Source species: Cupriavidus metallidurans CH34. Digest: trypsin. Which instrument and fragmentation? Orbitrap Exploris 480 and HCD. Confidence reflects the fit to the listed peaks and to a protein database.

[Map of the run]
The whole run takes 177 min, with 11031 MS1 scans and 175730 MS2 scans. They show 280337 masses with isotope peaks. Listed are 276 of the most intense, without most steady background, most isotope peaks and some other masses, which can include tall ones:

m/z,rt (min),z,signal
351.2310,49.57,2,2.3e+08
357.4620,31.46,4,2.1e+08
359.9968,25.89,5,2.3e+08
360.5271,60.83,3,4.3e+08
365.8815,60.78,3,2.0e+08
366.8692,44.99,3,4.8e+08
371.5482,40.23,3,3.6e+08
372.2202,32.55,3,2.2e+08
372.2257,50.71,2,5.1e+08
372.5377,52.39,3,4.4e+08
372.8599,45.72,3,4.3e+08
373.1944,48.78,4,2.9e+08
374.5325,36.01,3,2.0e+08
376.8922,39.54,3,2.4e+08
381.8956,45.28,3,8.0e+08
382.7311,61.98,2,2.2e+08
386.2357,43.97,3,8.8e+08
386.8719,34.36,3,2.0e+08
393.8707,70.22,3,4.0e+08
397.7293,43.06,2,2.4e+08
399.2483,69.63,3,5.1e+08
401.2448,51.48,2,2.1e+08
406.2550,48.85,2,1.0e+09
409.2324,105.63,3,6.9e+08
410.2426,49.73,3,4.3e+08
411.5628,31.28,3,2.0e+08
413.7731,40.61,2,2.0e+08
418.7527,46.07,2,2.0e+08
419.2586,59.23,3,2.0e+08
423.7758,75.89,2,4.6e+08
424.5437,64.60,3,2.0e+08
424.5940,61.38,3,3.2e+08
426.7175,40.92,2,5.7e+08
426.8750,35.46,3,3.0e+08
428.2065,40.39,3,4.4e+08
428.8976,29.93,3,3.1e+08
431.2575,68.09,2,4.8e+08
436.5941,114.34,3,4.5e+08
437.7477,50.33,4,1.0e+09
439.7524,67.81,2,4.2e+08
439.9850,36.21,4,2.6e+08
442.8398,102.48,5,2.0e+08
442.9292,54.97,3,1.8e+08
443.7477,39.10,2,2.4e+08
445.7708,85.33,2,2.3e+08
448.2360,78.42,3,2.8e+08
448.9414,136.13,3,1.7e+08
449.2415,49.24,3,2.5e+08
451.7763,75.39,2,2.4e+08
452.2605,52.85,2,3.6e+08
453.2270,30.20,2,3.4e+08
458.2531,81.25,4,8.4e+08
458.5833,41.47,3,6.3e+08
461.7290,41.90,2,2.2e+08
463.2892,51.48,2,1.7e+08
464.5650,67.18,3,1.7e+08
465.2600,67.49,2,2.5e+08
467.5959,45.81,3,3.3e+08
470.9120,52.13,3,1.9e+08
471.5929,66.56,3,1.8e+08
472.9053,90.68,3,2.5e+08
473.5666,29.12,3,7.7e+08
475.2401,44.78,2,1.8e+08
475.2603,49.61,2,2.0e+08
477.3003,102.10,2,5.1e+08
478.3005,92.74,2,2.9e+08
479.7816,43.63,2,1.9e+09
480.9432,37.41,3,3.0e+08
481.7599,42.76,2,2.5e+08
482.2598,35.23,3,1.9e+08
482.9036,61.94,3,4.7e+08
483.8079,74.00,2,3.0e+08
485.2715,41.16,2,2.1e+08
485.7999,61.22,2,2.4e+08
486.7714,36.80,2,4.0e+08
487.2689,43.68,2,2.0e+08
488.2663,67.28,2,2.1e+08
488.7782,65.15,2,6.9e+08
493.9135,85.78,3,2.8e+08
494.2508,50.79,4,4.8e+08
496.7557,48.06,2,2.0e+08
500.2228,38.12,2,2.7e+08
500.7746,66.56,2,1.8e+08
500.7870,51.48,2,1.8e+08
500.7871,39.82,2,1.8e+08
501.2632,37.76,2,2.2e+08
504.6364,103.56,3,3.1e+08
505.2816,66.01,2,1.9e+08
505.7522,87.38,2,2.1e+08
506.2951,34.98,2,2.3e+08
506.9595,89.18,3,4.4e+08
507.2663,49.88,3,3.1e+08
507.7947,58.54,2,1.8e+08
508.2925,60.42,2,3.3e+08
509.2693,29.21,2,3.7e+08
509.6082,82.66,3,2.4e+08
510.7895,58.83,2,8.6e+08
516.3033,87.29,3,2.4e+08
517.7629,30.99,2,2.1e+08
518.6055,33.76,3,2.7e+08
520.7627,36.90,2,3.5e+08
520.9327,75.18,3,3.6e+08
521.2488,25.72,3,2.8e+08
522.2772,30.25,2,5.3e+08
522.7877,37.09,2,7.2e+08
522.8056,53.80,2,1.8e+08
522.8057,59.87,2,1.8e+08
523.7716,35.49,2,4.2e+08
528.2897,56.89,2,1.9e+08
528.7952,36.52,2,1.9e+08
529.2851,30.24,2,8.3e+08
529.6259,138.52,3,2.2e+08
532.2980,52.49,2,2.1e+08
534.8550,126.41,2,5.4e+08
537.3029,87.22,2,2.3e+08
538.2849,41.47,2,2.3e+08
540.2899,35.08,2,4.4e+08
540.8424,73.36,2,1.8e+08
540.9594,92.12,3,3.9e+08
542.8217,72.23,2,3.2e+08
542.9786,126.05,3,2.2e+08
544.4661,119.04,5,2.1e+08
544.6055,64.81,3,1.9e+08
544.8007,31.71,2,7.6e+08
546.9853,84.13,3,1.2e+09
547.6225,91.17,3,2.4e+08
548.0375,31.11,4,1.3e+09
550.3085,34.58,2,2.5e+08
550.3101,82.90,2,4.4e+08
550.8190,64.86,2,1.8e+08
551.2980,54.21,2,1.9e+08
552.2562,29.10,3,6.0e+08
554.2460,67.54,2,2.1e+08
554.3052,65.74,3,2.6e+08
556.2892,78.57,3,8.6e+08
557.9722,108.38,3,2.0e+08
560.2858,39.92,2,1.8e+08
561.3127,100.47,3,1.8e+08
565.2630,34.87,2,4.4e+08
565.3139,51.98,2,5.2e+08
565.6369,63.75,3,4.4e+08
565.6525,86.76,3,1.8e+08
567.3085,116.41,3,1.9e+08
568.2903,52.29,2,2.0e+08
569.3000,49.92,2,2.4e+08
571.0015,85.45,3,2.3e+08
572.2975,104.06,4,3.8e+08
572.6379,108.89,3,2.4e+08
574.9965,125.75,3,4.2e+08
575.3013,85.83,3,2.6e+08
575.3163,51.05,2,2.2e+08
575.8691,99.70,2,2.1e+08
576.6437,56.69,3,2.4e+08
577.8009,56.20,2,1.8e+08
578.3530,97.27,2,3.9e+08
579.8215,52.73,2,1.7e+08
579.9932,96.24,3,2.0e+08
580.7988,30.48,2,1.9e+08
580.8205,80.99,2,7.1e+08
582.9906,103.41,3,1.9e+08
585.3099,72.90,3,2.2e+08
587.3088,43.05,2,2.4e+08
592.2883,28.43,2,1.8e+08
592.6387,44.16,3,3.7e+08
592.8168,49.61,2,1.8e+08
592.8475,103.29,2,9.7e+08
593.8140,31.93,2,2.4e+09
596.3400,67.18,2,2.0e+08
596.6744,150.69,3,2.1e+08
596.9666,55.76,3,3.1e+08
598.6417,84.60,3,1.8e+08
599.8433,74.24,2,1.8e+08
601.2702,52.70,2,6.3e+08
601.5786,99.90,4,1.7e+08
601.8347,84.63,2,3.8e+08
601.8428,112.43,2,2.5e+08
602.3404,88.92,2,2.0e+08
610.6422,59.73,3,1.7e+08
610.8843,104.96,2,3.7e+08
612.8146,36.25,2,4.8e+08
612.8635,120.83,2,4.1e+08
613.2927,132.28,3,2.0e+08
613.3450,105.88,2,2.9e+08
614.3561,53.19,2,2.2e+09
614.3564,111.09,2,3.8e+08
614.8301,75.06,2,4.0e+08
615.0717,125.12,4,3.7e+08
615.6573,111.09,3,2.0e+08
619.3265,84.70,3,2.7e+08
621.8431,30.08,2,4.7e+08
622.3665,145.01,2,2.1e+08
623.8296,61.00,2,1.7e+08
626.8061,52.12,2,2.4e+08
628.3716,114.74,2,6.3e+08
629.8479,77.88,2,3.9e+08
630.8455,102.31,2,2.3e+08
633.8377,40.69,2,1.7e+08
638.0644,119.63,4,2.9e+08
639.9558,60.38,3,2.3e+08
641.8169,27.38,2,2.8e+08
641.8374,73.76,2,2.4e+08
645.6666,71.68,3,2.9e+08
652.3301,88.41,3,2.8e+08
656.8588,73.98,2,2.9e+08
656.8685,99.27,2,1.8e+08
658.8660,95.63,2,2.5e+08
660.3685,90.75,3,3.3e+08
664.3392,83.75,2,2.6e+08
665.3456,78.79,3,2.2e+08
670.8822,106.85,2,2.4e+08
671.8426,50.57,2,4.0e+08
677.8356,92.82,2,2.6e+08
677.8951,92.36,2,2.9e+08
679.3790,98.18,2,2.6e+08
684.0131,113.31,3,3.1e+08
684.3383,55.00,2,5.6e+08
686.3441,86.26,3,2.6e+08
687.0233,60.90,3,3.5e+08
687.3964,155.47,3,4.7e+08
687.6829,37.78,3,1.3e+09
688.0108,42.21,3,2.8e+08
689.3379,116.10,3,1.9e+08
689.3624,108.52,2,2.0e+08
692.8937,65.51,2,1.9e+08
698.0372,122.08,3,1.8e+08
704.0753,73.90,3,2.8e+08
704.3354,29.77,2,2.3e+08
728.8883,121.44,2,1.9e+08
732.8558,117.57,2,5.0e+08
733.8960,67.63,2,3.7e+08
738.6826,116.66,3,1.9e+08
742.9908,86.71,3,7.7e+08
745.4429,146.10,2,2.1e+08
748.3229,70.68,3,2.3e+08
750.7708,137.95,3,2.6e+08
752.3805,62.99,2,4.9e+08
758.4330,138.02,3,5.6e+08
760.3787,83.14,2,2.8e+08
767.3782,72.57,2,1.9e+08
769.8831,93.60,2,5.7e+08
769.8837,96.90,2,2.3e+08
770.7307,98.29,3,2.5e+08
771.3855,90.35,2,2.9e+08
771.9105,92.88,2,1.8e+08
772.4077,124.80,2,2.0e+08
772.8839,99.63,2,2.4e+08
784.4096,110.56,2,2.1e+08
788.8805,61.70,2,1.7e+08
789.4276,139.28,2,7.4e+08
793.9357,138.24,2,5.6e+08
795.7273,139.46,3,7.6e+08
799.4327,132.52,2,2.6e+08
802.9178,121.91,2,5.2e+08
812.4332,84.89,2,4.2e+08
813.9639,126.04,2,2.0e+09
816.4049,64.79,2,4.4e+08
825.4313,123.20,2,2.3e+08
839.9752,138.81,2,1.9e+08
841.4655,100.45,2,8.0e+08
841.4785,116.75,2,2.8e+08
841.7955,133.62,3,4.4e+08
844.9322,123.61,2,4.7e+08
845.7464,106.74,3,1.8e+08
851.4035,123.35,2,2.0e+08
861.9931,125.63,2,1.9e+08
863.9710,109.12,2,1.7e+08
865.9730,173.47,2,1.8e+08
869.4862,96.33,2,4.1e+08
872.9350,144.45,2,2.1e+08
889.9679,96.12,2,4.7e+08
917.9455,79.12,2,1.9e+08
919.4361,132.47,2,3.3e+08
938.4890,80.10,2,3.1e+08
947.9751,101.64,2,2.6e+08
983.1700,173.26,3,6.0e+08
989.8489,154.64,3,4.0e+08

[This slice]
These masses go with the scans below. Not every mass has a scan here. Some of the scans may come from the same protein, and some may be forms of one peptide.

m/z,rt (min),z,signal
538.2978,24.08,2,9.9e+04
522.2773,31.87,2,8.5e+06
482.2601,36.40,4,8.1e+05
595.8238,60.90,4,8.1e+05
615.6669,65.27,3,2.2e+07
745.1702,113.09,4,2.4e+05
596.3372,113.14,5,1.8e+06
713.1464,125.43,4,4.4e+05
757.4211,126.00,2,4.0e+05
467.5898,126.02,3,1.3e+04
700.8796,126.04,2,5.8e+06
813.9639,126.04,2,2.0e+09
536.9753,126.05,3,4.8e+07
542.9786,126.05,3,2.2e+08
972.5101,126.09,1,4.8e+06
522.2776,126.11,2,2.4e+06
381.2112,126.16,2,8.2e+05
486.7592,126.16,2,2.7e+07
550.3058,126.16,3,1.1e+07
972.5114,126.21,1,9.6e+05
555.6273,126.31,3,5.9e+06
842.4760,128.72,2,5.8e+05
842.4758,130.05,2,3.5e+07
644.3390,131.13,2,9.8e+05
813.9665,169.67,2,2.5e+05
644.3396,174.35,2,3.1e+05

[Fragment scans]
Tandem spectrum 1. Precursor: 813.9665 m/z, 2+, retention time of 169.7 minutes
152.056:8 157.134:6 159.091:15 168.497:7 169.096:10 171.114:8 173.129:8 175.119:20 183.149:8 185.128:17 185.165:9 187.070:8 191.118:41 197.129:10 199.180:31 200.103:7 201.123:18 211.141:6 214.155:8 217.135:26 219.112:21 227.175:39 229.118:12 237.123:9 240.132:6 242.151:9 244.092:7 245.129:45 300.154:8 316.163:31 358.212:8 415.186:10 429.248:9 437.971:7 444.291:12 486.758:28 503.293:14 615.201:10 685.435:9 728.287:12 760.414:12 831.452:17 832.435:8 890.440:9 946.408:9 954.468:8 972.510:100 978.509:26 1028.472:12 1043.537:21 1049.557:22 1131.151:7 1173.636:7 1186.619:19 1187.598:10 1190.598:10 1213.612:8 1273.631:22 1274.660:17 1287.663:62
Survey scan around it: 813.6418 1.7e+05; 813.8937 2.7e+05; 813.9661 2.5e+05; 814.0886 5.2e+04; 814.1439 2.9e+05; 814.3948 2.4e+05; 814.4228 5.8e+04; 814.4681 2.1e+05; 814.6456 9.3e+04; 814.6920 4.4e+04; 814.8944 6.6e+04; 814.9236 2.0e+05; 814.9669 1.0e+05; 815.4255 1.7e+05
Labelled peaks: y1 +R at 175.119; y4 +IVG at 444.291; y10 at 972.510; y10++ at 486.758; y11 +A at 1043.537; y12 +F at 1190.598; y13 +P at 1287.663; b2 +LI at 227.175; a2 at 199.180; internal PFA at 316.163; internal IPF at 358.212; internal IPFA at 429.248
Ranked matches:
1. LIIPFAPGGTTDIVGR	probable

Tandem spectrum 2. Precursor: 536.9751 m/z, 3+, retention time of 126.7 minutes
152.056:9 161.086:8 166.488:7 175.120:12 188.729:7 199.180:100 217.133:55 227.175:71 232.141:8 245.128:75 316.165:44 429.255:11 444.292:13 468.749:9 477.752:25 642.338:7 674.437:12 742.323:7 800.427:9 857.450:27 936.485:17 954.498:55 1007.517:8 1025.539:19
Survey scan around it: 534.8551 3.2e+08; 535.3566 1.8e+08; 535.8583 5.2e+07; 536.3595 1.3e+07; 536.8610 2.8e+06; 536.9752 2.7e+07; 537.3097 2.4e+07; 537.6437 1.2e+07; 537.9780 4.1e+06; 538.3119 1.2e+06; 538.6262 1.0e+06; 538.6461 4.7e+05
Labelled peaks: y1 +R at 175.120; y2 +G at 232.141; y4 +IV at 444.292; y8 at 800.427; y9 +G at 857.450; y10 +P at 954.498; y10++ at 477.752; y11 +A at 1025.539; b2 +LI at 227.175; y10-H2O at 936.485; y10-H2O++ at 468.749; y11-H2O at 1007.517; a2 at 199.180; internal PF-CO at 217.133; internal PF at 245.128; internal PFA at 316.165
Ranked matches:
1. LIIPFAPGGT(-18.01)TDIVGR	outside chance
2. LIIPFAPGGTT(-18.01)DIVGR	outside chance
3. LIIPFAPGGTTD(-18.01)IVGR	outside chance
Positional isomers that this scan does not fully resolve.

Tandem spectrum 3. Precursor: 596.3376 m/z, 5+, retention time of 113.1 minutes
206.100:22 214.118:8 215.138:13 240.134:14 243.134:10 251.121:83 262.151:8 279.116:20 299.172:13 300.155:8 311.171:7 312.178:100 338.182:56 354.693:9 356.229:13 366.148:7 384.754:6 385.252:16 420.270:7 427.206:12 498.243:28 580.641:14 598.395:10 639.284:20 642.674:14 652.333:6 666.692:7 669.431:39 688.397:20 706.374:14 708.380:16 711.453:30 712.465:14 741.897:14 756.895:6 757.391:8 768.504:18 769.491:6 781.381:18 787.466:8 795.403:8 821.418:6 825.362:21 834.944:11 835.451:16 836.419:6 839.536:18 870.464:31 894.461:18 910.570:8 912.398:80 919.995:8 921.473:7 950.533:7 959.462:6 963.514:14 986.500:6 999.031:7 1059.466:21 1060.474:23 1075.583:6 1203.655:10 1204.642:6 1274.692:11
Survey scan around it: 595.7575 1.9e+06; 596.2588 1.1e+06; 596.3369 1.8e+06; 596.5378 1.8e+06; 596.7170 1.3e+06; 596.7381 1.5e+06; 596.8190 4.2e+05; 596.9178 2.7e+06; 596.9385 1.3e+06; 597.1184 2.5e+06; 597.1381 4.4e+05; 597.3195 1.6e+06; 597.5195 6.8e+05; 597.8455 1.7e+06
Labelled peaks: y3 +PIR at 385.252; y6 +PTK at 711.453; y6++ at 356.229; y9 +SNY at 1075.583; y10 +Q at 1203.655; y11 +A at 1274.692; y12++ +H at 706.374; y13++ +A at 741.897; y15++ +SV at 834.944; y16++ +A at 870.464; y16+++ at 580.641; y17++ +V at 919.995; y18++ +S at 963.514; y18+++ at 642.674; y19++ +A at 999.031; y29+++ at 950.533; b6 at 598.395; b7 +A at 669.431; b8 +V at 768.504; b8++ at 384.754; b9 +A at 839.536; b9++ at 420.270; b10 +A at 910.570; internal AAA at 214.118; y15++ isotope at 835.451
Ranked matches:
1. KTALIAAVAAAASVASVAHAQSNYPTKPIR	secure
Further peaks fit a co-eluting peptide: MFSWWDYR [z=2] - b2 at 279.116; y2 at 338.182; b3 at 366.148; y5 at 825.362; y6 at 912.398; y7 at 1059.466

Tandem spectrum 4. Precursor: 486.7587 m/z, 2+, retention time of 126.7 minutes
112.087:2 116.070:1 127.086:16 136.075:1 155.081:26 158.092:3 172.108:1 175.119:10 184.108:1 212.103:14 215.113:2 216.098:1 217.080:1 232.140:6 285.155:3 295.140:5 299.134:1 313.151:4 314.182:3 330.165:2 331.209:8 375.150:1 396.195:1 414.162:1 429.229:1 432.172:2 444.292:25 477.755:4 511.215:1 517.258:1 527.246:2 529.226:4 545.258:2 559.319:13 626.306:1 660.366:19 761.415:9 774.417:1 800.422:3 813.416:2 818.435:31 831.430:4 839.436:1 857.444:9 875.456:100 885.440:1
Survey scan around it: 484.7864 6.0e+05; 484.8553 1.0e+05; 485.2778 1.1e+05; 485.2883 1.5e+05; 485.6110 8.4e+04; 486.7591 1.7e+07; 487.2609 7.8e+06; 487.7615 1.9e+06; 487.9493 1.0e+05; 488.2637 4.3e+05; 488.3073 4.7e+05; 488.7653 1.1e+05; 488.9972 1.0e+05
Labelled peaks: y1 +R at 175.119; y2 +G at 232.140; y3 +V at 331.209; y4 +I at 444.292; y5 +D at 559.319; y6 +T at 660.366; y7 +T at 761.415; y8 +G at 818.435; y9 +G at 875.456; b2 +PG at 155.081; b3 +G at 212.103; b4 +T at 313.151; b6 +TD at 529.226; y1-NH3 at 158.092; y2-NH3 at 215.113; y3-NH3 at 314.182; y8-H2O at 800.422; y9-H2O at 857.444; y9-H2O++ at 429.229; b4-H2O at 295.140; b6-H2O at 511.215; a2 at 127.086; a3 at 184.108; a4 at 285.155; prec-H2O++ at 477.755; internal GGT at 216.098; internal TD at 217.080; internal TDI at 330.165; internal GTTD at 375.150; immonium R-NH3 at 112.087
Ranked matches:
1. PGGTTDIVGR	secure

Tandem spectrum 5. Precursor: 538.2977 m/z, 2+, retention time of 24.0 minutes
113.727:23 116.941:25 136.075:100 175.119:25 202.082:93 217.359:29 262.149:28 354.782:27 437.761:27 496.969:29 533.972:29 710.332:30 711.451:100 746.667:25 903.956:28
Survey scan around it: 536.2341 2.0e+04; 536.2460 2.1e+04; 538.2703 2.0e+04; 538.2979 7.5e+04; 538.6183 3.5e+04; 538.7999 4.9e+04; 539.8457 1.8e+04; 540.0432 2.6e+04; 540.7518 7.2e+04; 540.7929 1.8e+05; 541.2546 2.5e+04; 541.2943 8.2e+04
Labelled peaks: y1 +R at 175.119; y6 at 711.451; y7++ +Y at 437.761; b2 +SN at 202.082; immonium Y at 136.075
Ranked matches:
1. SNYPTKPIR	favoured

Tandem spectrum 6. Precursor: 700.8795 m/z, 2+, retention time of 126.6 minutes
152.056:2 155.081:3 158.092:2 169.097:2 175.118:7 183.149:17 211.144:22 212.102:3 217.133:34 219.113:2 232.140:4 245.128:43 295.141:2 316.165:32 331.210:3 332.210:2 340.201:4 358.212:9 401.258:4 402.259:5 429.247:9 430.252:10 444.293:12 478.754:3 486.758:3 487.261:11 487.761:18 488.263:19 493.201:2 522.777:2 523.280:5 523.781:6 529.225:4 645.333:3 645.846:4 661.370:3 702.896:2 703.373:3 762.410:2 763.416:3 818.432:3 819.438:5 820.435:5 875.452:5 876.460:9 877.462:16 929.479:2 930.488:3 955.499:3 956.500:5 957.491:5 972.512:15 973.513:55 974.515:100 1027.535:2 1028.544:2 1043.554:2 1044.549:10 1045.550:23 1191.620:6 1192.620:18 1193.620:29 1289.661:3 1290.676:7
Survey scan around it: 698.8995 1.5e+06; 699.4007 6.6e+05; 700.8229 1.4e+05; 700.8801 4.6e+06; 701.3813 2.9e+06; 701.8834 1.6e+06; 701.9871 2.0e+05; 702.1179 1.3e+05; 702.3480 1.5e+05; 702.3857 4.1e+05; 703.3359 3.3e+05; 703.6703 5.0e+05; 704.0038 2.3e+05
Against scan 1, the neutral mass is about 226.17 Da lighter. Shared peaks include that scan's y1, y4, y10, y10++ and y11.
Labelled peaks: y1 +R at 175.118; y2 +G at 232.140; y3 +V at 331.210; y4 +I at 444.293; y8 at 818.432; y9 +G at 875.452; y10 +P at 972.512; y10++ at 486.758; y11 +A at 1043.554; b2 +IP at 211.144; b3 +F at 358.212; b4 +A at 429.247; y1-NH3 at 158.092; b3-H2O at 340.201; a2 at 183.149
Ranked matches:
1. IPFAPGGTTDIVGR	secure

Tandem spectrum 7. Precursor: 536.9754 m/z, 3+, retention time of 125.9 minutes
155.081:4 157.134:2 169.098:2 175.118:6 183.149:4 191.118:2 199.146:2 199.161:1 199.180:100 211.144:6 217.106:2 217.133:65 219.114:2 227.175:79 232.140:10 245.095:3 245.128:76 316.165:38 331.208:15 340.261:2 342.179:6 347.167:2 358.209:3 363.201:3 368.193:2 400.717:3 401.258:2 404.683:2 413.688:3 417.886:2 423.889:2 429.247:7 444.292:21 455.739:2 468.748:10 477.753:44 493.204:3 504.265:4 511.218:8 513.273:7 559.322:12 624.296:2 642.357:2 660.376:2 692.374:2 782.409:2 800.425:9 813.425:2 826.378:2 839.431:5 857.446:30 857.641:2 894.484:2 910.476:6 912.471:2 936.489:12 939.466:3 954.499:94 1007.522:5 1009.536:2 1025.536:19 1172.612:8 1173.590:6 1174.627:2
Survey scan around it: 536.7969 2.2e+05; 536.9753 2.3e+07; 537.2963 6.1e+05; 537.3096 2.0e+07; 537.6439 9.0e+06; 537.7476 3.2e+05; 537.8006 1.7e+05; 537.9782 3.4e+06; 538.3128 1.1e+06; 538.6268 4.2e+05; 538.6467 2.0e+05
Compared with scan 1, this peptide measures about 18.01 Da lighter. The peaks in common include that scan's b2, y1 and y4. Shifted by that mass, divided by the ion's charge: scan 1's y10 to 954.499, y10++ to 477.753, y11 to 1025.536.
Labelled peaks: y1 +R at 175.118; y2 +G at 232.140; y3 +V at 331.208; y4 +I at 444.292; y5 +D at 559.322; y8 +GT(-18.01)T at 800.425; y8++ at 400.717; y9 +G at 857.446; y10 +P at 954.499; y10++ at 477.753; y11 +A at 1025.536; y11++ at 513.273; y12 +F at 1172.612; y13+++ +P at 423.889; b2 +LI at 227.175; b3 +I at 340.261; y6-H2O at 642.357; y7-H2O++ at 363.201; y8-H2O at 782.409; y9-H2O at 839.431; y10-H2O at 936.489; y10-H2O++ at 468.748; y11-H2O at 1007.522; y11-H2O++ at 504.265; a2 at 199.180; internal PG at 155.081; internal AP at 169.098; internal IP-CO at 183.149; internal FA-CO at 191.118; internal IP at 211.144; internal PF-CO at 217.133; internal FA at 219.114; internal PF at 245.128; internal PFA at 316.165; internal IPF at 358.209; internal IPFA at 429.247; internal PGGT(-18.01)TD at 511.218
Ranked matches:
1. LIIPFAPGGT(-18.01)TDIVGR	uncertain
2. LIIPFAPGGTT(-18.01)DIVGR	outside chance
Positional isomers that this scan does not fully resolve.

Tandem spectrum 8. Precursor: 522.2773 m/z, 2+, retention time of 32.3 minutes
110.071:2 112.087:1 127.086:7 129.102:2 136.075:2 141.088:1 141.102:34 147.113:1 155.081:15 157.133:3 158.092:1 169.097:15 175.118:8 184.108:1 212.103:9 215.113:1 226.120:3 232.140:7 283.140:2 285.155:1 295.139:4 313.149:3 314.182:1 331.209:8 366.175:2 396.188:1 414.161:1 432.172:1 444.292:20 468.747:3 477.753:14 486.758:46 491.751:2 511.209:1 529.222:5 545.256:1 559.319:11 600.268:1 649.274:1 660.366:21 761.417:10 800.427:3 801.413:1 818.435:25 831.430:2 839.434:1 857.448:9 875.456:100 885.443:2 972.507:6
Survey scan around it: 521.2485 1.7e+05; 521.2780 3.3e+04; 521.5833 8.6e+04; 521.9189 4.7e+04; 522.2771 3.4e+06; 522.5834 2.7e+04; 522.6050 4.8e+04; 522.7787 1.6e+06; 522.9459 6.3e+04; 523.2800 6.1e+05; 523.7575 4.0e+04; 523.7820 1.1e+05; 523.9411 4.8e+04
Relative to scan 4, this peptide measures about 71.04 Da heavier. Recurring here: scan 4's y2, y3, y4, y5, y6, y7, y8 and y9. Shifted by that mass: scan 4's b2 to 226.120 (b3 here), b3 to 283.140 (b4 here).
Labelled peaks: y1 +R at 175.118; y2 +G at 232.140; y3 +V at 331.209; y4 +I at 444.292; y5 +D at 559.319; y6 +T at 660.366; y7 +T at 761.417; y8 +G at 818.435; y9 +G at 875.456; y10 +P at 972.507; y10++ at 486.758; b2 +AP at 169.097; b3 +G at 226.120; b4 +G at 283.140; y1-NH3 at 158.092; y2-NH3 at 215.113; y3-NH3 at 314.182; y8-H2O at 800.427; y8-NH3 at 801.413; y9-H2O at 857.448; y10-H2O++ at 477.753; b5-H2O at 366.175; a2 at 141.102; internal PG-CO at 127.086; internal PG at 155.081; internal PGG at 212.103; internal PGGT at 313.149; internal PGGTTD at 529.222; immonium R-NH3 at 112.087
Ranked matches:
1. APGGTTDIVGR	secure

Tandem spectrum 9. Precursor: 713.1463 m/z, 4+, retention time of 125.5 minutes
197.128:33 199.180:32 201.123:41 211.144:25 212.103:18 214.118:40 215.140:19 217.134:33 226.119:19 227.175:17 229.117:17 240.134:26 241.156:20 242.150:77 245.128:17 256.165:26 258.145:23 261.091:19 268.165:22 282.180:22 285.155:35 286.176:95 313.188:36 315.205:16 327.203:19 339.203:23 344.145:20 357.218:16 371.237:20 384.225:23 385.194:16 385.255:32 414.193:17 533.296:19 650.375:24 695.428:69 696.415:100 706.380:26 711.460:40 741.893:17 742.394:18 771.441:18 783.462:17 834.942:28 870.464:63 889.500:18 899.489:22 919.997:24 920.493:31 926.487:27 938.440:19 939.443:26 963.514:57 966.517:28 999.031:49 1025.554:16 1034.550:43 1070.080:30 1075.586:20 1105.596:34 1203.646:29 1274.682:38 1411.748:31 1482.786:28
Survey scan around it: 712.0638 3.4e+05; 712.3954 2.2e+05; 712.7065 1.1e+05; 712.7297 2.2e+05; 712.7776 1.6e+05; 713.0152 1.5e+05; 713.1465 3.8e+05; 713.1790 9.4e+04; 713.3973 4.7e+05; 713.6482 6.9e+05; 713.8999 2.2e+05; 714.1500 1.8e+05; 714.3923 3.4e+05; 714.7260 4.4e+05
Compared with scan 3, this peptide measures about 128.10 Da lighter. Recurring here: that scan's y11, y12++, y13++, y15++, y16++, y17++, y18++ and y19++.
Labelled peaks: y3 +PIR at 385.255; y6 +PTK at 711.460; y9 +SNY at 1075.586; y10 +Q at 1203.646; y11 +A at 1274.682; y12 +H at 1411.748; y12++ at 706.380; y13 +A at 1482.786; y13++ at 741.893; y15++ +SV at 834.942; y16++ +A at 870.464; y17++ +V at 919.997; y18++ +S at 963.514; y19++ +A at 999.031; y20++ +A at 1034.550; y22++ +AA at 1105.596; b3 +TAL at 286.176; y20-H2O++ at 1025.554; b3-H2O at 268.165; internal AAA at 214.118; internal ASV-H2O at 240.134; internal AAV at 242.150; internal IAA at 256.165; internal ASV at 258.145; internal AAAA at 285.155; internal AAVA at 313.188; internal PTK at 327.203; y13++ isotope at 742.394; y17++ isotope at 920.493
Ranked matches:
1. TALIAAVAAAASVASVAHAQSNYPTKPIR	secure

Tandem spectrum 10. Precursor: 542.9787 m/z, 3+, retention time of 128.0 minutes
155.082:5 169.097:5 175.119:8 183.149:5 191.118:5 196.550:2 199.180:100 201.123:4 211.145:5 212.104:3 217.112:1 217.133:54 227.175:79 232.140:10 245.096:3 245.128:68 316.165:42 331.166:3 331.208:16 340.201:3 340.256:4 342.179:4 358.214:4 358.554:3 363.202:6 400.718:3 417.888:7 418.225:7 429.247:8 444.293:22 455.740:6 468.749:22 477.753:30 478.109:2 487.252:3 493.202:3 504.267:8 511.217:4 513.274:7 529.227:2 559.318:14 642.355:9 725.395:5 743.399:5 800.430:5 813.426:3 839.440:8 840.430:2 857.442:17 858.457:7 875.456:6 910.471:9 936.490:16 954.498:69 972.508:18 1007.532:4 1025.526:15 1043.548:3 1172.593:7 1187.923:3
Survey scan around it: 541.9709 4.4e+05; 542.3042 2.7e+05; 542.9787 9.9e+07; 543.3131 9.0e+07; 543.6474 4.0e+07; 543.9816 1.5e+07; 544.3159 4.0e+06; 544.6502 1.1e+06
The same neutral mass as scan 1, in a different charge state, but 42 min earlier. Recurring here: scan 1's b2, y1, y4, y10 and y11.
Labelled peaks: y1 +R at 175.119; y2 +G at 232.140; y3 +V at 331.208; y4 +I at 444.293; y5 +D at 559.318; y9 at 875.456; y10 +P at 972.508; y11 +A at 1043.548; b2 +LI at 227.175; b3 +I at 340.256; y6-H2O at 642.355; y7-H2O at 743.399; y8-H2O at 800.430; y8-H2O++ at 400.718; y9-H2O at 857.442; y10-H2O at 954.498; y10-H2O++ at 477.753; y11-H2O at 1025.526; y11-H2O++ at 513.274; y12-H2O at 1172.593; a2 at 199.180; internal PG at 155.082; internal AP at 169.097; internal IP-CO at 183.149; internal IP at 211.145; internal PGG at 212.104; internal PF-CO at 217.133; internal PF at 245.128; internal PFA at 316.165; internal IPF at 358.214; internal IPFA at 429.247; internal PGGTTD at 529.227
Ranked matches:
1. LIIPFAPGGTTDIVGR	secure

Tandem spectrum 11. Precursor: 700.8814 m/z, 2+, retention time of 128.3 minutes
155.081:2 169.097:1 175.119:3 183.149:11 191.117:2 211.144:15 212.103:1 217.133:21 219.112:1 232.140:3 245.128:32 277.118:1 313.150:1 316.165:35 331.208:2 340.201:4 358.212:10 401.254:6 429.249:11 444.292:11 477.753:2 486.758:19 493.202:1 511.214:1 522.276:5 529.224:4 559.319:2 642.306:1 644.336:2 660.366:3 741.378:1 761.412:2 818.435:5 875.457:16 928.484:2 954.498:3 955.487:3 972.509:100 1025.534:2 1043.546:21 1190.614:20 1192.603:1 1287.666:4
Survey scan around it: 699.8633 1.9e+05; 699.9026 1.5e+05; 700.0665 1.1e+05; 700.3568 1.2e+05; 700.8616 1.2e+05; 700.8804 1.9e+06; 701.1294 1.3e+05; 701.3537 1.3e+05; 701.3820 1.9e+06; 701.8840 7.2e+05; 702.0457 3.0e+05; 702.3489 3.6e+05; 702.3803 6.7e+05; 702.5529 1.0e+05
The same precursor as scan 6, but 2 min later. Recurring here: scan 6's y2, y3, y4, y8, y9, y10, y10++ and y11.
Labelled peaks: y1 +R at 175.119; y2 +G at 232.140; y3 +V at 331.208; y4 +I at 444.292; y5 +D at 559.319; y6 +T at 660.366; y7 +T at 761.412; y8 +G at 818.435; y9 +G at 875.457; y10 +P at 972.509; y10++ at 486.758; y11 +A at 1043.546; y11++ at 522.276; y12 +F at 1190.614; y13 +P at 1287.666; y13++ at 644.336; b2 +IP at 211.144; b3 +F at 358.212; b4 +A at 429.249; y10-H2O at 954.498; y10-NH3 at 955.487; y10-H2O++ at 477.753; y11-H2O at 1025.534; b3-H2O at 340.201; a2 at 183.149; a4 at 401.254; internal PG at 155.081; internal AP at 169.097; internal FA-CO at 191.117; internal PGG at 212.103; internal PF-CO at 217.133; internal FA at 219.112; internal PF at 245.128; internal PGGT at 313.150; internal PFA at 316.165; internal PGGTTD at 529.224
Ranked matches:
1. IPFAPGGTTDIVGR	secure

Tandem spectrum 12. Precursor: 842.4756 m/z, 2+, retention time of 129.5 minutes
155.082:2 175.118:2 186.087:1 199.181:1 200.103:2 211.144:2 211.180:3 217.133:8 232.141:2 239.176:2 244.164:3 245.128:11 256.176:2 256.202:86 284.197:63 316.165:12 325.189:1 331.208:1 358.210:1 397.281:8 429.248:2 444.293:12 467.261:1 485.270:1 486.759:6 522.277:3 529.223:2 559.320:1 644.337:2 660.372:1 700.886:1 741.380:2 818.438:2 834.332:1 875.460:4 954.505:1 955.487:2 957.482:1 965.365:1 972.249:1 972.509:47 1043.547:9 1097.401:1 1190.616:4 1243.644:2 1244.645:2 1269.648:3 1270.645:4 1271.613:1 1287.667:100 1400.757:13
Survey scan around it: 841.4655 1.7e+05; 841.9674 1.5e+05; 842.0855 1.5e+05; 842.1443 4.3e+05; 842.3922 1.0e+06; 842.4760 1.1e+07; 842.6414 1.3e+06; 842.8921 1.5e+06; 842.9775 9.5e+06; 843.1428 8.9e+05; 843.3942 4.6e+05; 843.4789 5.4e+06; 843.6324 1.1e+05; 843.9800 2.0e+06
Against scan 1, the neutral mass is about 57.02 Da heavier. Recurring here: that scan's y1, y4, y10, y10++, y11, y12 and y13. Moved by the same mass: that scan's b2 to 284.197.
Labelled peaks: y1 +R at 175.118; y2 +G at 232.141; y3 +V at 331.208; y4 +I at 444.293; y5 +D at 559.320; y6 +T at 660.372; y8 +GT at 818.438; y9 +G at 875.460; y10 +P at 972.509; y10++ at 486.759; y11 +A at 1043.547; y11++ at 522.277; y12 +F at 1190.616; y13 +P at 1287.667; y13++ at 644.337; y14 +I at 1400.757; y14++ at 700.886; b2 +(+57.02)-LI at 284.197; b3 +I at 397.281; y10-H2O at 954.505; y10-NH3 at 955.487; y13-H2O at 1269.648; y13-NH3 at 1270.645; a2 at 256.202; internal PG at 155.082; internal IP at 211.144; internal PF-CO at 217.133; internal PF at 245.128; internal PFA at 316.165; internal IPF at 358.210; internal IPFA at 429.248; internal PGGTTD at 529.223
Ranked matches:
1. (+57.02)-LIIPFAPGGTTDIVGR	favoured

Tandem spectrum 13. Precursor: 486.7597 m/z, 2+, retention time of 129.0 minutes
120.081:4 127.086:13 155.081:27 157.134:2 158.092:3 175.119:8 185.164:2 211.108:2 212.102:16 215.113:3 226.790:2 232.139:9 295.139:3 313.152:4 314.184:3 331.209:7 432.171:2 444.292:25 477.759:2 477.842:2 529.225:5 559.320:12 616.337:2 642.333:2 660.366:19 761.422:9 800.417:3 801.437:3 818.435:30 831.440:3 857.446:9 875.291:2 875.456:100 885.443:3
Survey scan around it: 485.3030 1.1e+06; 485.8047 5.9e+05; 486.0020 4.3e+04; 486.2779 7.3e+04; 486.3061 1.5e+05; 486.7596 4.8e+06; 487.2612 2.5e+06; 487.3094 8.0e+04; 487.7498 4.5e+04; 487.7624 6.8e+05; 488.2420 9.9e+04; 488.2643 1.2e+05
The same precursor as scan 4, but 2 min later. Recurring here: that scan's y1, y2, y3, y4, y5, y6, y8 and y9.
Labelled peaks: y1 +R at 175.119; y2 +G at 232.139; y3 +V at 331.209; y4 +I at 444.292; y5 +D at 559.320; y6 +T at 660.366; y8 +GT at 818.435; y9 +G at 875.456; b2 +PG at 155.081; b3 +G at 212.102; b4 +T at 313.152; b6 +TD at 529.225; y1-NH3 at 158.092; y2-NH3 at 215.113; y3-NH3 at 314.184; y9-H2O at 857.446; b4-H2O at 295.139; a2 at 127.086
Ranked matches:
1. PGGTTDIVGR	secure

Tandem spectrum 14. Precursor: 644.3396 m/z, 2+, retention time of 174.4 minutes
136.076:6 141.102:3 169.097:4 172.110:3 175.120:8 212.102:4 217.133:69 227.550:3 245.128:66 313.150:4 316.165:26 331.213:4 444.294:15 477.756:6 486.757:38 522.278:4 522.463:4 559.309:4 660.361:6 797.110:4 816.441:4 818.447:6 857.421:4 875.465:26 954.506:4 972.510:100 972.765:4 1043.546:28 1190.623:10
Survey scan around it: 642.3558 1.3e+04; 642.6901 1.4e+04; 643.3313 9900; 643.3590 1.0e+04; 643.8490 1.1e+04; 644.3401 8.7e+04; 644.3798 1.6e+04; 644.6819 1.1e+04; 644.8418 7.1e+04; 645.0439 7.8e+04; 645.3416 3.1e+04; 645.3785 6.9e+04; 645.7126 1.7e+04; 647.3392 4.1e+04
Compared with scan 6, the neutral mass is about 113.08 Da lighter. Shared peaks include that scan's y1, y3, y4, y8, y9, y10, y10++ and y11. Shifted by that mass: scan 6's b3 to 245.128 (b2 here), b4 to 316.165 (b3 here).
Labelled peaks: y1 +R at 175.120; y3 +VG at 331.213; y4 +I at 444.294; y5 +D at 559.309; y6 +T at 660.361; y8 +GT at 818.447; y9 +G at 875.465; y10 +P at 972.510; y10++ at 486.757; y11 +A at 1043.546; y11++ at 522.278; y12 +F at 1190.623; b2 +PF at 245.128; b3 +A at 316.165; y10-H2O at 954.506; y10-H2O++ at 477.756; a2 at 217.133; internal AP-CO at 141.102; internal AP at 169.097; internal PGG at 212.102; internal PGGT at 313.150
Ranked matches:
1. PFAPGGTTDIVGR	secure

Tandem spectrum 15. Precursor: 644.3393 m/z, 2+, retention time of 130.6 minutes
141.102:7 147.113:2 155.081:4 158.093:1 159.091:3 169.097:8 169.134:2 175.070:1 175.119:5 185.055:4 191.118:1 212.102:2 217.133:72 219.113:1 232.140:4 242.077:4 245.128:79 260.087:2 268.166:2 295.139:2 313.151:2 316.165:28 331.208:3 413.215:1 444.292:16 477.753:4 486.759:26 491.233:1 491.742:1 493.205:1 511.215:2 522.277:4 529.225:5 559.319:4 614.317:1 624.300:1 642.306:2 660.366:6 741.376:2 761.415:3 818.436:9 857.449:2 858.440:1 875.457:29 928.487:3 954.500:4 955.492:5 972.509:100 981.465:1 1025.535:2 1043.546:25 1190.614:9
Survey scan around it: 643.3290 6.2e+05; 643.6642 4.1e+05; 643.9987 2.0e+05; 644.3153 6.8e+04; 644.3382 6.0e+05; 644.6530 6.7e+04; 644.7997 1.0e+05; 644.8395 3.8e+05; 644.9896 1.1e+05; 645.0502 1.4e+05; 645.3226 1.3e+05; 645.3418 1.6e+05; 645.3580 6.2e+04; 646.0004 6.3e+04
Same precursor as scan 14, but 44 min earlier. Shared peaks include that scan's y6, y8, y9, y10, y10++, y11, y11++ and y12.
Labelled peaks: y1 +R at 175.119; y2 +G at 232.140; y3 +V at 331.208; y4 +I at 444.292; y5 +D at 559.319; y6 +T at 660.366; y7 +T at 761.415; y8 +G at 818.436; y9 +G at 875.457; y10 +P at 972.509; y10++ at 486.759; y11 +A at 1043.546; y11++ at 522.277; y12 +F at 1190.614; b2 +PF at 245.128; b3 +A at 316.165; b4 +P at 413.215; y1-NH3 at 158.093; y9-H2O at 857.449; y10-H2O at 954.500; y10-NH3 at 955.492; y10-H2O++ at 477.753; y11-H2O at 1025.535; a2 at 217.133; internal AP-CO at 141.102; internal PG at 155.081; internal AP at 169.097; internal FA-CO at 191.118; internal PGG at 212.102; internal FA at 219.113; internal PGGT at 313.151; internal PGGTTD at 529.225
Ranked matches:
1. PFAPGGTTDIVGR	secure

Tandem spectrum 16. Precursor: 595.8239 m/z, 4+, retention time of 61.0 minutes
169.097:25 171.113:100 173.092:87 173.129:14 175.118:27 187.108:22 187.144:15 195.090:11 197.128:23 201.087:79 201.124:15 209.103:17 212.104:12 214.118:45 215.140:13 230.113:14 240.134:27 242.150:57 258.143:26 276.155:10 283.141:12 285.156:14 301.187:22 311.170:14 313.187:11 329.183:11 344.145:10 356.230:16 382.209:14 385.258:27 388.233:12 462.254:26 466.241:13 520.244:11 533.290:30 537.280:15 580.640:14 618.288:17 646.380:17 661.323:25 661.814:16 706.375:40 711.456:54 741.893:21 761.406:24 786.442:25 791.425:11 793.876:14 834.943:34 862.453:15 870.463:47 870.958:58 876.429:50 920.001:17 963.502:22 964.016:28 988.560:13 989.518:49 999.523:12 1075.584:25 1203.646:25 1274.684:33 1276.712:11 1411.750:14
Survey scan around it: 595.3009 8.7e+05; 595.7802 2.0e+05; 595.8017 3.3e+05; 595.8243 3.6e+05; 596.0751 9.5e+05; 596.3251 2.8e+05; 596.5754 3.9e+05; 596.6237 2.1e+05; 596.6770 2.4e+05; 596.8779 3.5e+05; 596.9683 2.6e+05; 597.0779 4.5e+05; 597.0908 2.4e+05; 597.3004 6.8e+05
Relative to scan 9, this peptide measures about 469.29 Da lighter. Recurring here: that scan's y11, y12, y12++, y13++, y15++, y16++, y17++ and y18++.
Labelled peaks: y1 +R at 175.118; y3 +PI at 385.258; y6 +PTK at 711.456; y6++ at 356.230; y8 +NY at 988.560; y9 +S at 1075.584; y10 +Q at 1203.646; y11 +A at 1274.684; y12 +H at 1411.750; y12++ at 706.375; y13++ +A at 741.893; y14++ +V at 791.425; y15++ +S at 834.943; y16++ +A at 870.463; y16+++ at 580.640; y17++ +V at 920.001; y18++ +S at 963.502; b2 +AV at 171.113; b3 +A at 242.150; b4 +A at 313.187; b21-H2O++ at 989.518; internal SV-H2O at 169.097; internal SV at 187.108; internal AH at 209.103; internal AAS-H2O at 212.104; internal AAA at 214.118; internal AAS at 230.113; internal ASV-H2O at 240.134; internal ASV at 258.143; internal AAAA at 285.156; internal AASV at 329.183; y16++ isotope at 870.958
Ranked matches:
1. AVAAAASVASVAHAQSNYPTKPIR	secure

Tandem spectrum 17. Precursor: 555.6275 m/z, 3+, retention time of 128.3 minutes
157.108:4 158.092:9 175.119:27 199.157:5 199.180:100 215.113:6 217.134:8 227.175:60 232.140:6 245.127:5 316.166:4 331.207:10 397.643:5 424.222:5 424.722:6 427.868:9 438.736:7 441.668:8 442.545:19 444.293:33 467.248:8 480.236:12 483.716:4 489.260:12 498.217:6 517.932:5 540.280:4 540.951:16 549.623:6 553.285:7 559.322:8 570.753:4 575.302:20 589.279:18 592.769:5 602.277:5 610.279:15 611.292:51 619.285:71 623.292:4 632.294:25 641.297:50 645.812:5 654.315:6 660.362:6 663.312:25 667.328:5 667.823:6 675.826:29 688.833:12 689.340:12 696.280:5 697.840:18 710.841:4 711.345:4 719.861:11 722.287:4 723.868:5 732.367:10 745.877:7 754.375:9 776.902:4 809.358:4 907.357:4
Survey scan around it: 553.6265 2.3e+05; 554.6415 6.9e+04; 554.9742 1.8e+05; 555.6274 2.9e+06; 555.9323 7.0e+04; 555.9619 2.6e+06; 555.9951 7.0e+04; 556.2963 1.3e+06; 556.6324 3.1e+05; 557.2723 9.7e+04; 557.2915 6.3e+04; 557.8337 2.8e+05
Labelled peaks: none made
Ranked matches: not identified

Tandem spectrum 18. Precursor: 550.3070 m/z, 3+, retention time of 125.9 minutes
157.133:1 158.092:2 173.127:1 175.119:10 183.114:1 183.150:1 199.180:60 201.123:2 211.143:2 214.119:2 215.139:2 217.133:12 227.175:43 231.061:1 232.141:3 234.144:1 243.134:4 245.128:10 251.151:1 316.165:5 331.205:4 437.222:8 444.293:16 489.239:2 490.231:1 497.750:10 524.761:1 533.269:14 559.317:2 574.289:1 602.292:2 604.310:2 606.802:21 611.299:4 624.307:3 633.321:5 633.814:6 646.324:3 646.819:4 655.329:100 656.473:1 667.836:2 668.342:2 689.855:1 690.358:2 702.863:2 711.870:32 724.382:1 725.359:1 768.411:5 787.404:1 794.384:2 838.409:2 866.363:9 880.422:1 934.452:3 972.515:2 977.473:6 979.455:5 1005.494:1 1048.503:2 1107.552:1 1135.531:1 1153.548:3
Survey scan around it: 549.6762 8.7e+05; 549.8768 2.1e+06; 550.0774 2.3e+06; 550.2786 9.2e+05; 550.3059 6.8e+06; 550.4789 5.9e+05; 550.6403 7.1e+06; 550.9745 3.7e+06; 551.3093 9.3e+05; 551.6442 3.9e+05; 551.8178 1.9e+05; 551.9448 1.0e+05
Against scan 1, the neutral mass is about 21.98 Da heavier. Recurring here: that scan's b2, y1 and y4. Moved by the same mass, divided by the ion's charge: scan 1's y10++ to 497.750.
Labelled peaks: y1 +R at 175.119; y2 +G at 232.141; y3 +V at 331.205; y4 +I at 444.293; y10++ at 497.750; y11++ +A at 533.269; y12++ +F at 606.802; y13++ +P at 655.329; y13+++ at 437.222; y14++ +I at 711.870; y15++ +I at 768.411; b2 +LI at 227.175; y1-NH3 at 158.092; y10-NH3 at 977.473; y10-NH3++ at 489.239; y11-NH3 at 1048.503; y13-H2O++ at 646.324; y13-NH3++ at 646.819; y14-H2O++ at 702.863; a2 at 199.180; internal IP-CO at 183.150; internal IP at 211.143; internal PF-CO at 217.133; internal PF at 245.128; internal PFA at 316.165
Ranked matches:
1. LIIPFAPGGTTDIVGR + a sodium ion in place of a proton (+21.982 Da) (site open)	probable

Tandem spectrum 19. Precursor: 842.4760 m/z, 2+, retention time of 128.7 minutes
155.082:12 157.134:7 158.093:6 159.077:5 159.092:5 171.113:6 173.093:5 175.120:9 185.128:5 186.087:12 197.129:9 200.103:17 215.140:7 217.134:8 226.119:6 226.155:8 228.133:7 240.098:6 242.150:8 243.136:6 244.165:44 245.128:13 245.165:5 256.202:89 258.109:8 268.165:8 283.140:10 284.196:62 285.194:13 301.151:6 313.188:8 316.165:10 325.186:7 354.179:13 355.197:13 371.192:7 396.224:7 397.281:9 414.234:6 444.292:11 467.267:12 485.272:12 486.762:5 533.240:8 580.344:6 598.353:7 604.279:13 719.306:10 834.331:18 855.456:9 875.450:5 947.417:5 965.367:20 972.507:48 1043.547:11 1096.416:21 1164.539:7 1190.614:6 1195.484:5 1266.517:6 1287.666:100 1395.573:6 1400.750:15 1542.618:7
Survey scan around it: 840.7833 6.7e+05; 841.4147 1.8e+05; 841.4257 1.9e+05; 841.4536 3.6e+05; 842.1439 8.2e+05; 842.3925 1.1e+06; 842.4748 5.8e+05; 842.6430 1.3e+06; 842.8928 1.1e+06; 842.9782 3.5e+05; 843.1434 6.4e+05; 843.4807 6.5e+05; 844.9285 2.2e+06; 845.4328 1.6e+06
Relative to scan 1, this peptide measures about 57.02 Da heavier. Recurring here: scan 1's y1, y4, y10, y10++, y11, y12 and y13. Moved by the same mass: scan 1's b2 to 284.196.
Labelled peaks: y1 +R at 175.120; y4 +IVG at 444.292; y9 at 875.450; y10 +P at 972.507; y10++ at 486.762; y11 +A at 1043.547; y12 +F at 1190.614; y13 +P at 1287.666; y14 +I at 1400.750; b1 +(+57.02)-L at 171.113; b2 +I at 284.196; b3 +I at 397.281; y1-NH3 at 158.093; a2 at 256.202; internal PG at 155.082; internal GT at 159.077; internal PF-CO at 217.134; internal APG at 226.119; internal PF at 245.128; internal APGG at 283.140; internal PFA at 316.165
Ranked matches:
1. (+57.02)-LIIPFAPGGTTDIVGR	probable

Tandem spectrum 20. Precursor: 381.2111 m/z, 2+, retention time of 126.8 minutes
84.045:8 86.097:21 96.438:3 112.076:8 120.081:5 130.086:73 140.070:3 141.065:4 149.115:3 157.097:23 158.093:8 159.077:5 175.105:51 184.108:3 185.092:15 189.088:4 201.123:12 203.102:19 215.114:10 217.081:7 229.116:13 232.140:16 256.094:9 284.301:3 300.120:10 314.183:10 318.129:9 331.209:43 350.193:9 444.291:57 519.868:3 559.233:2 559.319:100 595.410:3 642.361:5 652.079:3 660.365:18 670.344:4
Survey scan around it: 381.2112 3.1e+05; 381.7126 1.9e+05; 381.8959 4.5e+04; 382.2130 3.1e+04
Against scan 4, the neutral mass is about 211.10 Da lighter. The two peak together, so the shorter may have broken off the longer in the ion source. Recurring here: that scan's y2, y3, y4, y5 and y6. Moved by the same mass: scan 4's b6 to 318.129 (b3 here).
Labelled peaks: y2 +GR at 232.140; y3 +V at 331.209; y4 +I at 444.291; y5 +D at 559.319; y6 +T at 660.365; b2 +TT at 203.102; b3 +D at 318.129; y1-NH3 at 158.093; y2-NH3 at 215.114; y3-NH3 at 314.183; y6-H2O at 642.361; b2-H2O at 185.092; b3-H2O at 300.120; a2 at 175.105; internal VG at 157.097; internal TD-CO at 189.088; internal DI-CO at 201.123; internal TD at 217.081; internal DI at 229.116; immonium L/I at 86.097
Ranked matches:
1. TTDIVGR	secure

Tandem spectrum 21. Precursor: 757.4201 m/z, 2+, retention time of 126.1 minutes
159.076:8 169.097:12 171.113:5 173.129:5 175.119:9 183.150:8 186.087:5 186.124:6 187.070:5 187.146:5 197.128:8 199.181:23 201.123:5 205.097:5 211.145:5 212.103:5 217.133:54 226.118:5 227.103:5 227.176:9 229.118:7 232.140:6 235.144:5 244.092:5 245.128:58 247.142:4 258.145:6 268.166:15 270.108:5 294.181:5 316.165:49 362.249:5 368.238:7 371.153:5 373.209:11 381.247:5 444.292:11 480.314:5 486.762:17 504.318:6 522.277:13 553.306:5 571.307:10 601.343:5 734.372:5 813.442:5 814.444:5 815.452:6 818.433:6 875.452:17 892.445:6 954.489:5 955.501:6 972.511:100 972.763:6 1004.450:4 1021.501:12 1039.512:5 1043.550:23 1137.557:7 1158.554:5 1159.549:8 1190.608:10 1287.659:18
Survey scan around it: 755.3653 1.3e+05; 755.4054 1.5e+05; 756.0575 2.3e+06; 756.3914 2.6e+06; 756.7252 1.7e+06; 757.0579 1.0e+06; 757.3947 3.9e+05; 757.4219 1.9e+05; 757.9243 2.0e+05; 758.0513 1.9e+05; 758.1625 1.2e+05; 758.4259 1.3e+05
Relative to scan 11, the neutral mass is about 113.08 Da heavier. Recurring here: scan 11's y8, y9, y10, y10++, y11, y11++, y12 and y13.
Labelled peaks: y1 +R at 175.119; y2 +G at 232.140; y4 +IV at 444.292; y8 at 818.433; y9 +G at 875.452; y10 +P at 972.511; y10++ at 486.762; y11 +A at 1043.550; y11++ at 522.277; y12 +F at 1190.608; y13 +P at 1287.659; b2 +II at 227.176; y10-H2O at 954.489; y10-NH3 at 955.501; a2 at 199.181; internal PGG at 212.103; internal APG at 226.118; internal PFA at 316.165
Ranked matches:
1. IIPFAPGGTTDIVGR	secure

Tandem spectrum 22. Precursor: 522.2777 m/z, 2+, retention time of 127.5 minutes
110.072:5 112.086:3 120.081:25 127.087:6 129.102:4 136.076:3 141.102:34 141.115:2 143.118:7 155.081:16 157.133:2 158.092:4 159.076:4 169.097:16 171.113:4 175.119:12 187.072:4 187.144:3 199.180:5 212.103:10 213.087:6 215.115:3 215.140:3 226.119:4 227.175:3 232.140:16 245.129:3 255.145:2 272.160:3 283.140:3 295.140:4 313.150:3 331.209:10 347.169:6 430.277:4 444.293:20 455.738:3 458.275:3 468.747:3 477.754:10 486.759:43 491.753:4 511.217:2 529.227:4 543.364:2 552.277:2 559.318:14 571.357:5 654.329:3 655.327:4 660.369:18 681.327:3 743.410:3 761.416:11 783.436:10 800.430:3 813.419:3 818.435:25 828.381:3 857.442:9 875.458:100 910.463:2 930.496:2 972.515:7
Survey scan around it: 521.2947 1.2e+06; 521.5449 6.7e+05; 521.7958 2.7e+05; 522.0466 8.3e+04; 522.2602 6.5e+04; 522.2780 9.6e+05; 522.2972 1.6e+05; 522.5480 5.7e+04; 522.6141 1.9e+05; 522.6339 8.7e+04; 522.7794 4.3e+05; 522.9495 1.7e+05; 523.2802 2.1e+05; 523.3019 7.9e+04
The same precursor as scan 8, but 95 min later. The peaks in common include that scan's y4, y5, y6, y7, y8, y9, y10 and y10++.
Labelled peaks: y1 +R at 175.119; y2 +G at 232.140; y3 +V at 331.209; y4 +I at 444.293; y5 +D at 559.318; y6 +T at 660.369; y7 +T at 761.416; y8 +G at 818.435; y9 +G at 875.458; y10 +P at 972.515; y10++ at 486.759; b2 +AP at 169.097; b3 +G at 226.119; b4 +G at 283.140; y1-NH3 at 158.092; y2-NH3 at 215.115; y7-H2O at 743.410; y8-H2O at 800.430; y9-H2O at 857.442; y10-H2O++ at 477.754; a2 at 141.102; a4 at 255.145; internal PG-CO at 127.087; internal PG at 155.081; internal GT at 159.076; internal PGG at 212.103; internal PGGT at 313.150; internal PGGTTD at 529.227; immonium R-NH3 at 112.086
Ranked matches:
1. APGGTTDIVGR	secure

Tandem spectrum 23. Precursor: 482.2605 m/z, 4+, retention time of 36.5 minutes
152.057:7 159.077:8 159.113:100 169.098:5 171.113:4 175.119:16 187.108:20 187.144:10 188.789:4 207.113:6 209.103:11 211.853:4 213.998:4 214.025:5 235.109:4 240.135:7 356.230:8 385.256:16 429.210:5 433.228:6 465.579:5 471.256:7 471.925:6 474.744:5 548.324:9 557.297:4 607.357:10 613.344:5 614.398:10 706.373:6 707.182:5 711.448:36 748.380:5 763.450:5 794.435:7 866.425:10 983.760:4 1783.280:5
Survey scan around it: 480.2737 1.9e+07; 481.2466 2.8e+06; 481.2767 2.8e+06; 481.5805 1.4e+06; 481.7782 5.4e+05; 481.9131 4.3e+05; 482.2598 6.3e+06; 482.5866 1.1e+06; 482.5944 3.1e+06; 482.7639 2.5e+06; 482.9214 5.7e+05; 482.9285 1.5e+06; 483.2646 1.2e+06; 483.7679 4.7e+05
Against scan 16, the neutral mass is about 454.25 Da lighter. Recurring here: scan 16's y1, y3, y6, y6++ and y12++.
Labelled peaks: y1 +R at 175.119; y3 +PI at 385.256; y5 +TK at 614.398; y6 +P at 711.448; y6++ at 356.230; y12++ at 706.373; y12+++ at 471.256; b2 +SV at 187.108; b2-H2O at 169.098; b3-H2O at 240.135; a2 at 159.113; internal AS at 159.077; internal VA at 171.113; internal AH at 209.103
Ranked matches:
1. SVASVAHAQSNYPTKPIR	probable

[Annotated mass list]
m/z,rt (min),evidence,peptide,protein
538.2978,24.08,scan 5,SNYPTKPIR (uncertain),"bug, if the peptide is right"
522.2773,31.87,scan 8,APGGTTDIVGR,bug
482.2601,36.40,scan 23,SVASVAHAQSNYPTKPIR,bug
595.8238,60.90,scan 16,AVAAAASVASVAHAQSNYPTKPIR,bug
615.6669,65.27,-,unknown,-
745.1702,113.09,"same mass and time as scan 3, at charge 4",KTALIAAVAAAASVASVAHAQSNYPTKPIR,bug
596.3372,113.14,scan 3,KTALIAAVAAAASVASVAHAQSNYPTKPIR,bug
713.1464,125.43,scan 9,TALIAAVAAAASVASVAHAQSNYPTKPIR,bug
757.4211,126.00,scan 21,IIPFAPGGTTDIVGR,bug
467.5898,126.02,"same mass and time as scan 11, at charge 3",IPFAPGGTTDIVGR,bug
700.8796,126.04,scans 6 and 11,IPFAPGGTTDIVGR,bug
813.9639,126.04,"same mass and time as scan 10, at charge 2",LIIPFAPGGTTDIVGR,bug
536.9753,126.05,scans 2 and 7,LIIPFAPGGT(-18.01)TDIVGR (site uncertain),bug
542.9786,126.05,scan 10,LIIPFAPGGTTDIVGR,bug
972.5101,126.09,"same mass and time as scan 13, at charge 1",PGGTTDIVGR,bug
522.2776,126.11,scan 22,APGGTTDIVGR,bug
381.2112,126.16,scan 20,TTDIVGR,bug
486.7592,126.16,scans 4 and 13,PGGTTDIVGR,bug
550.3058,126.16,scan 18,"LIIPFAPGGTTDIVGR and a sodium ion in place of a proton (+21.982 Da), position not fixed by the fragments",bug
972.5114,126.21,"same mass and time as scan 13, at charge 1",PGGTTDIVGR,bug
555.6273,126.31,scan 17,unknown,-
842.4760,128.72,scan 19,(+57.02)-LIIPFAPGGTTDIVGR,bug
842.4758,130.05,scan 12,(+57.02)-LIIPFAPGGTTDIVGR (uncertain),"bug, if the peptide is right"
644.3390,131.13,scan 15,PFAPGGTTDIVGR,bug
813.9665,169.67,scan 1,LIIPFAPGGTTDIVGR,bug
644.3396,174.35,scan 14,PFAPGGTTDIVGR,bug

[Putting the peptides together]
- Scans 1, 2, 3, 4, 6, 7, 8, 9, 10, 11, 13, 14, 15, 16, 18, 19, 20, 21, 22 and 23: 11 peptides of Extra-cytoplasmic Solute Receptor protein (bug, Q1LR19). These scans cover residues 5-50 of its 326 residues. Scans 5 and 12 may belong here too.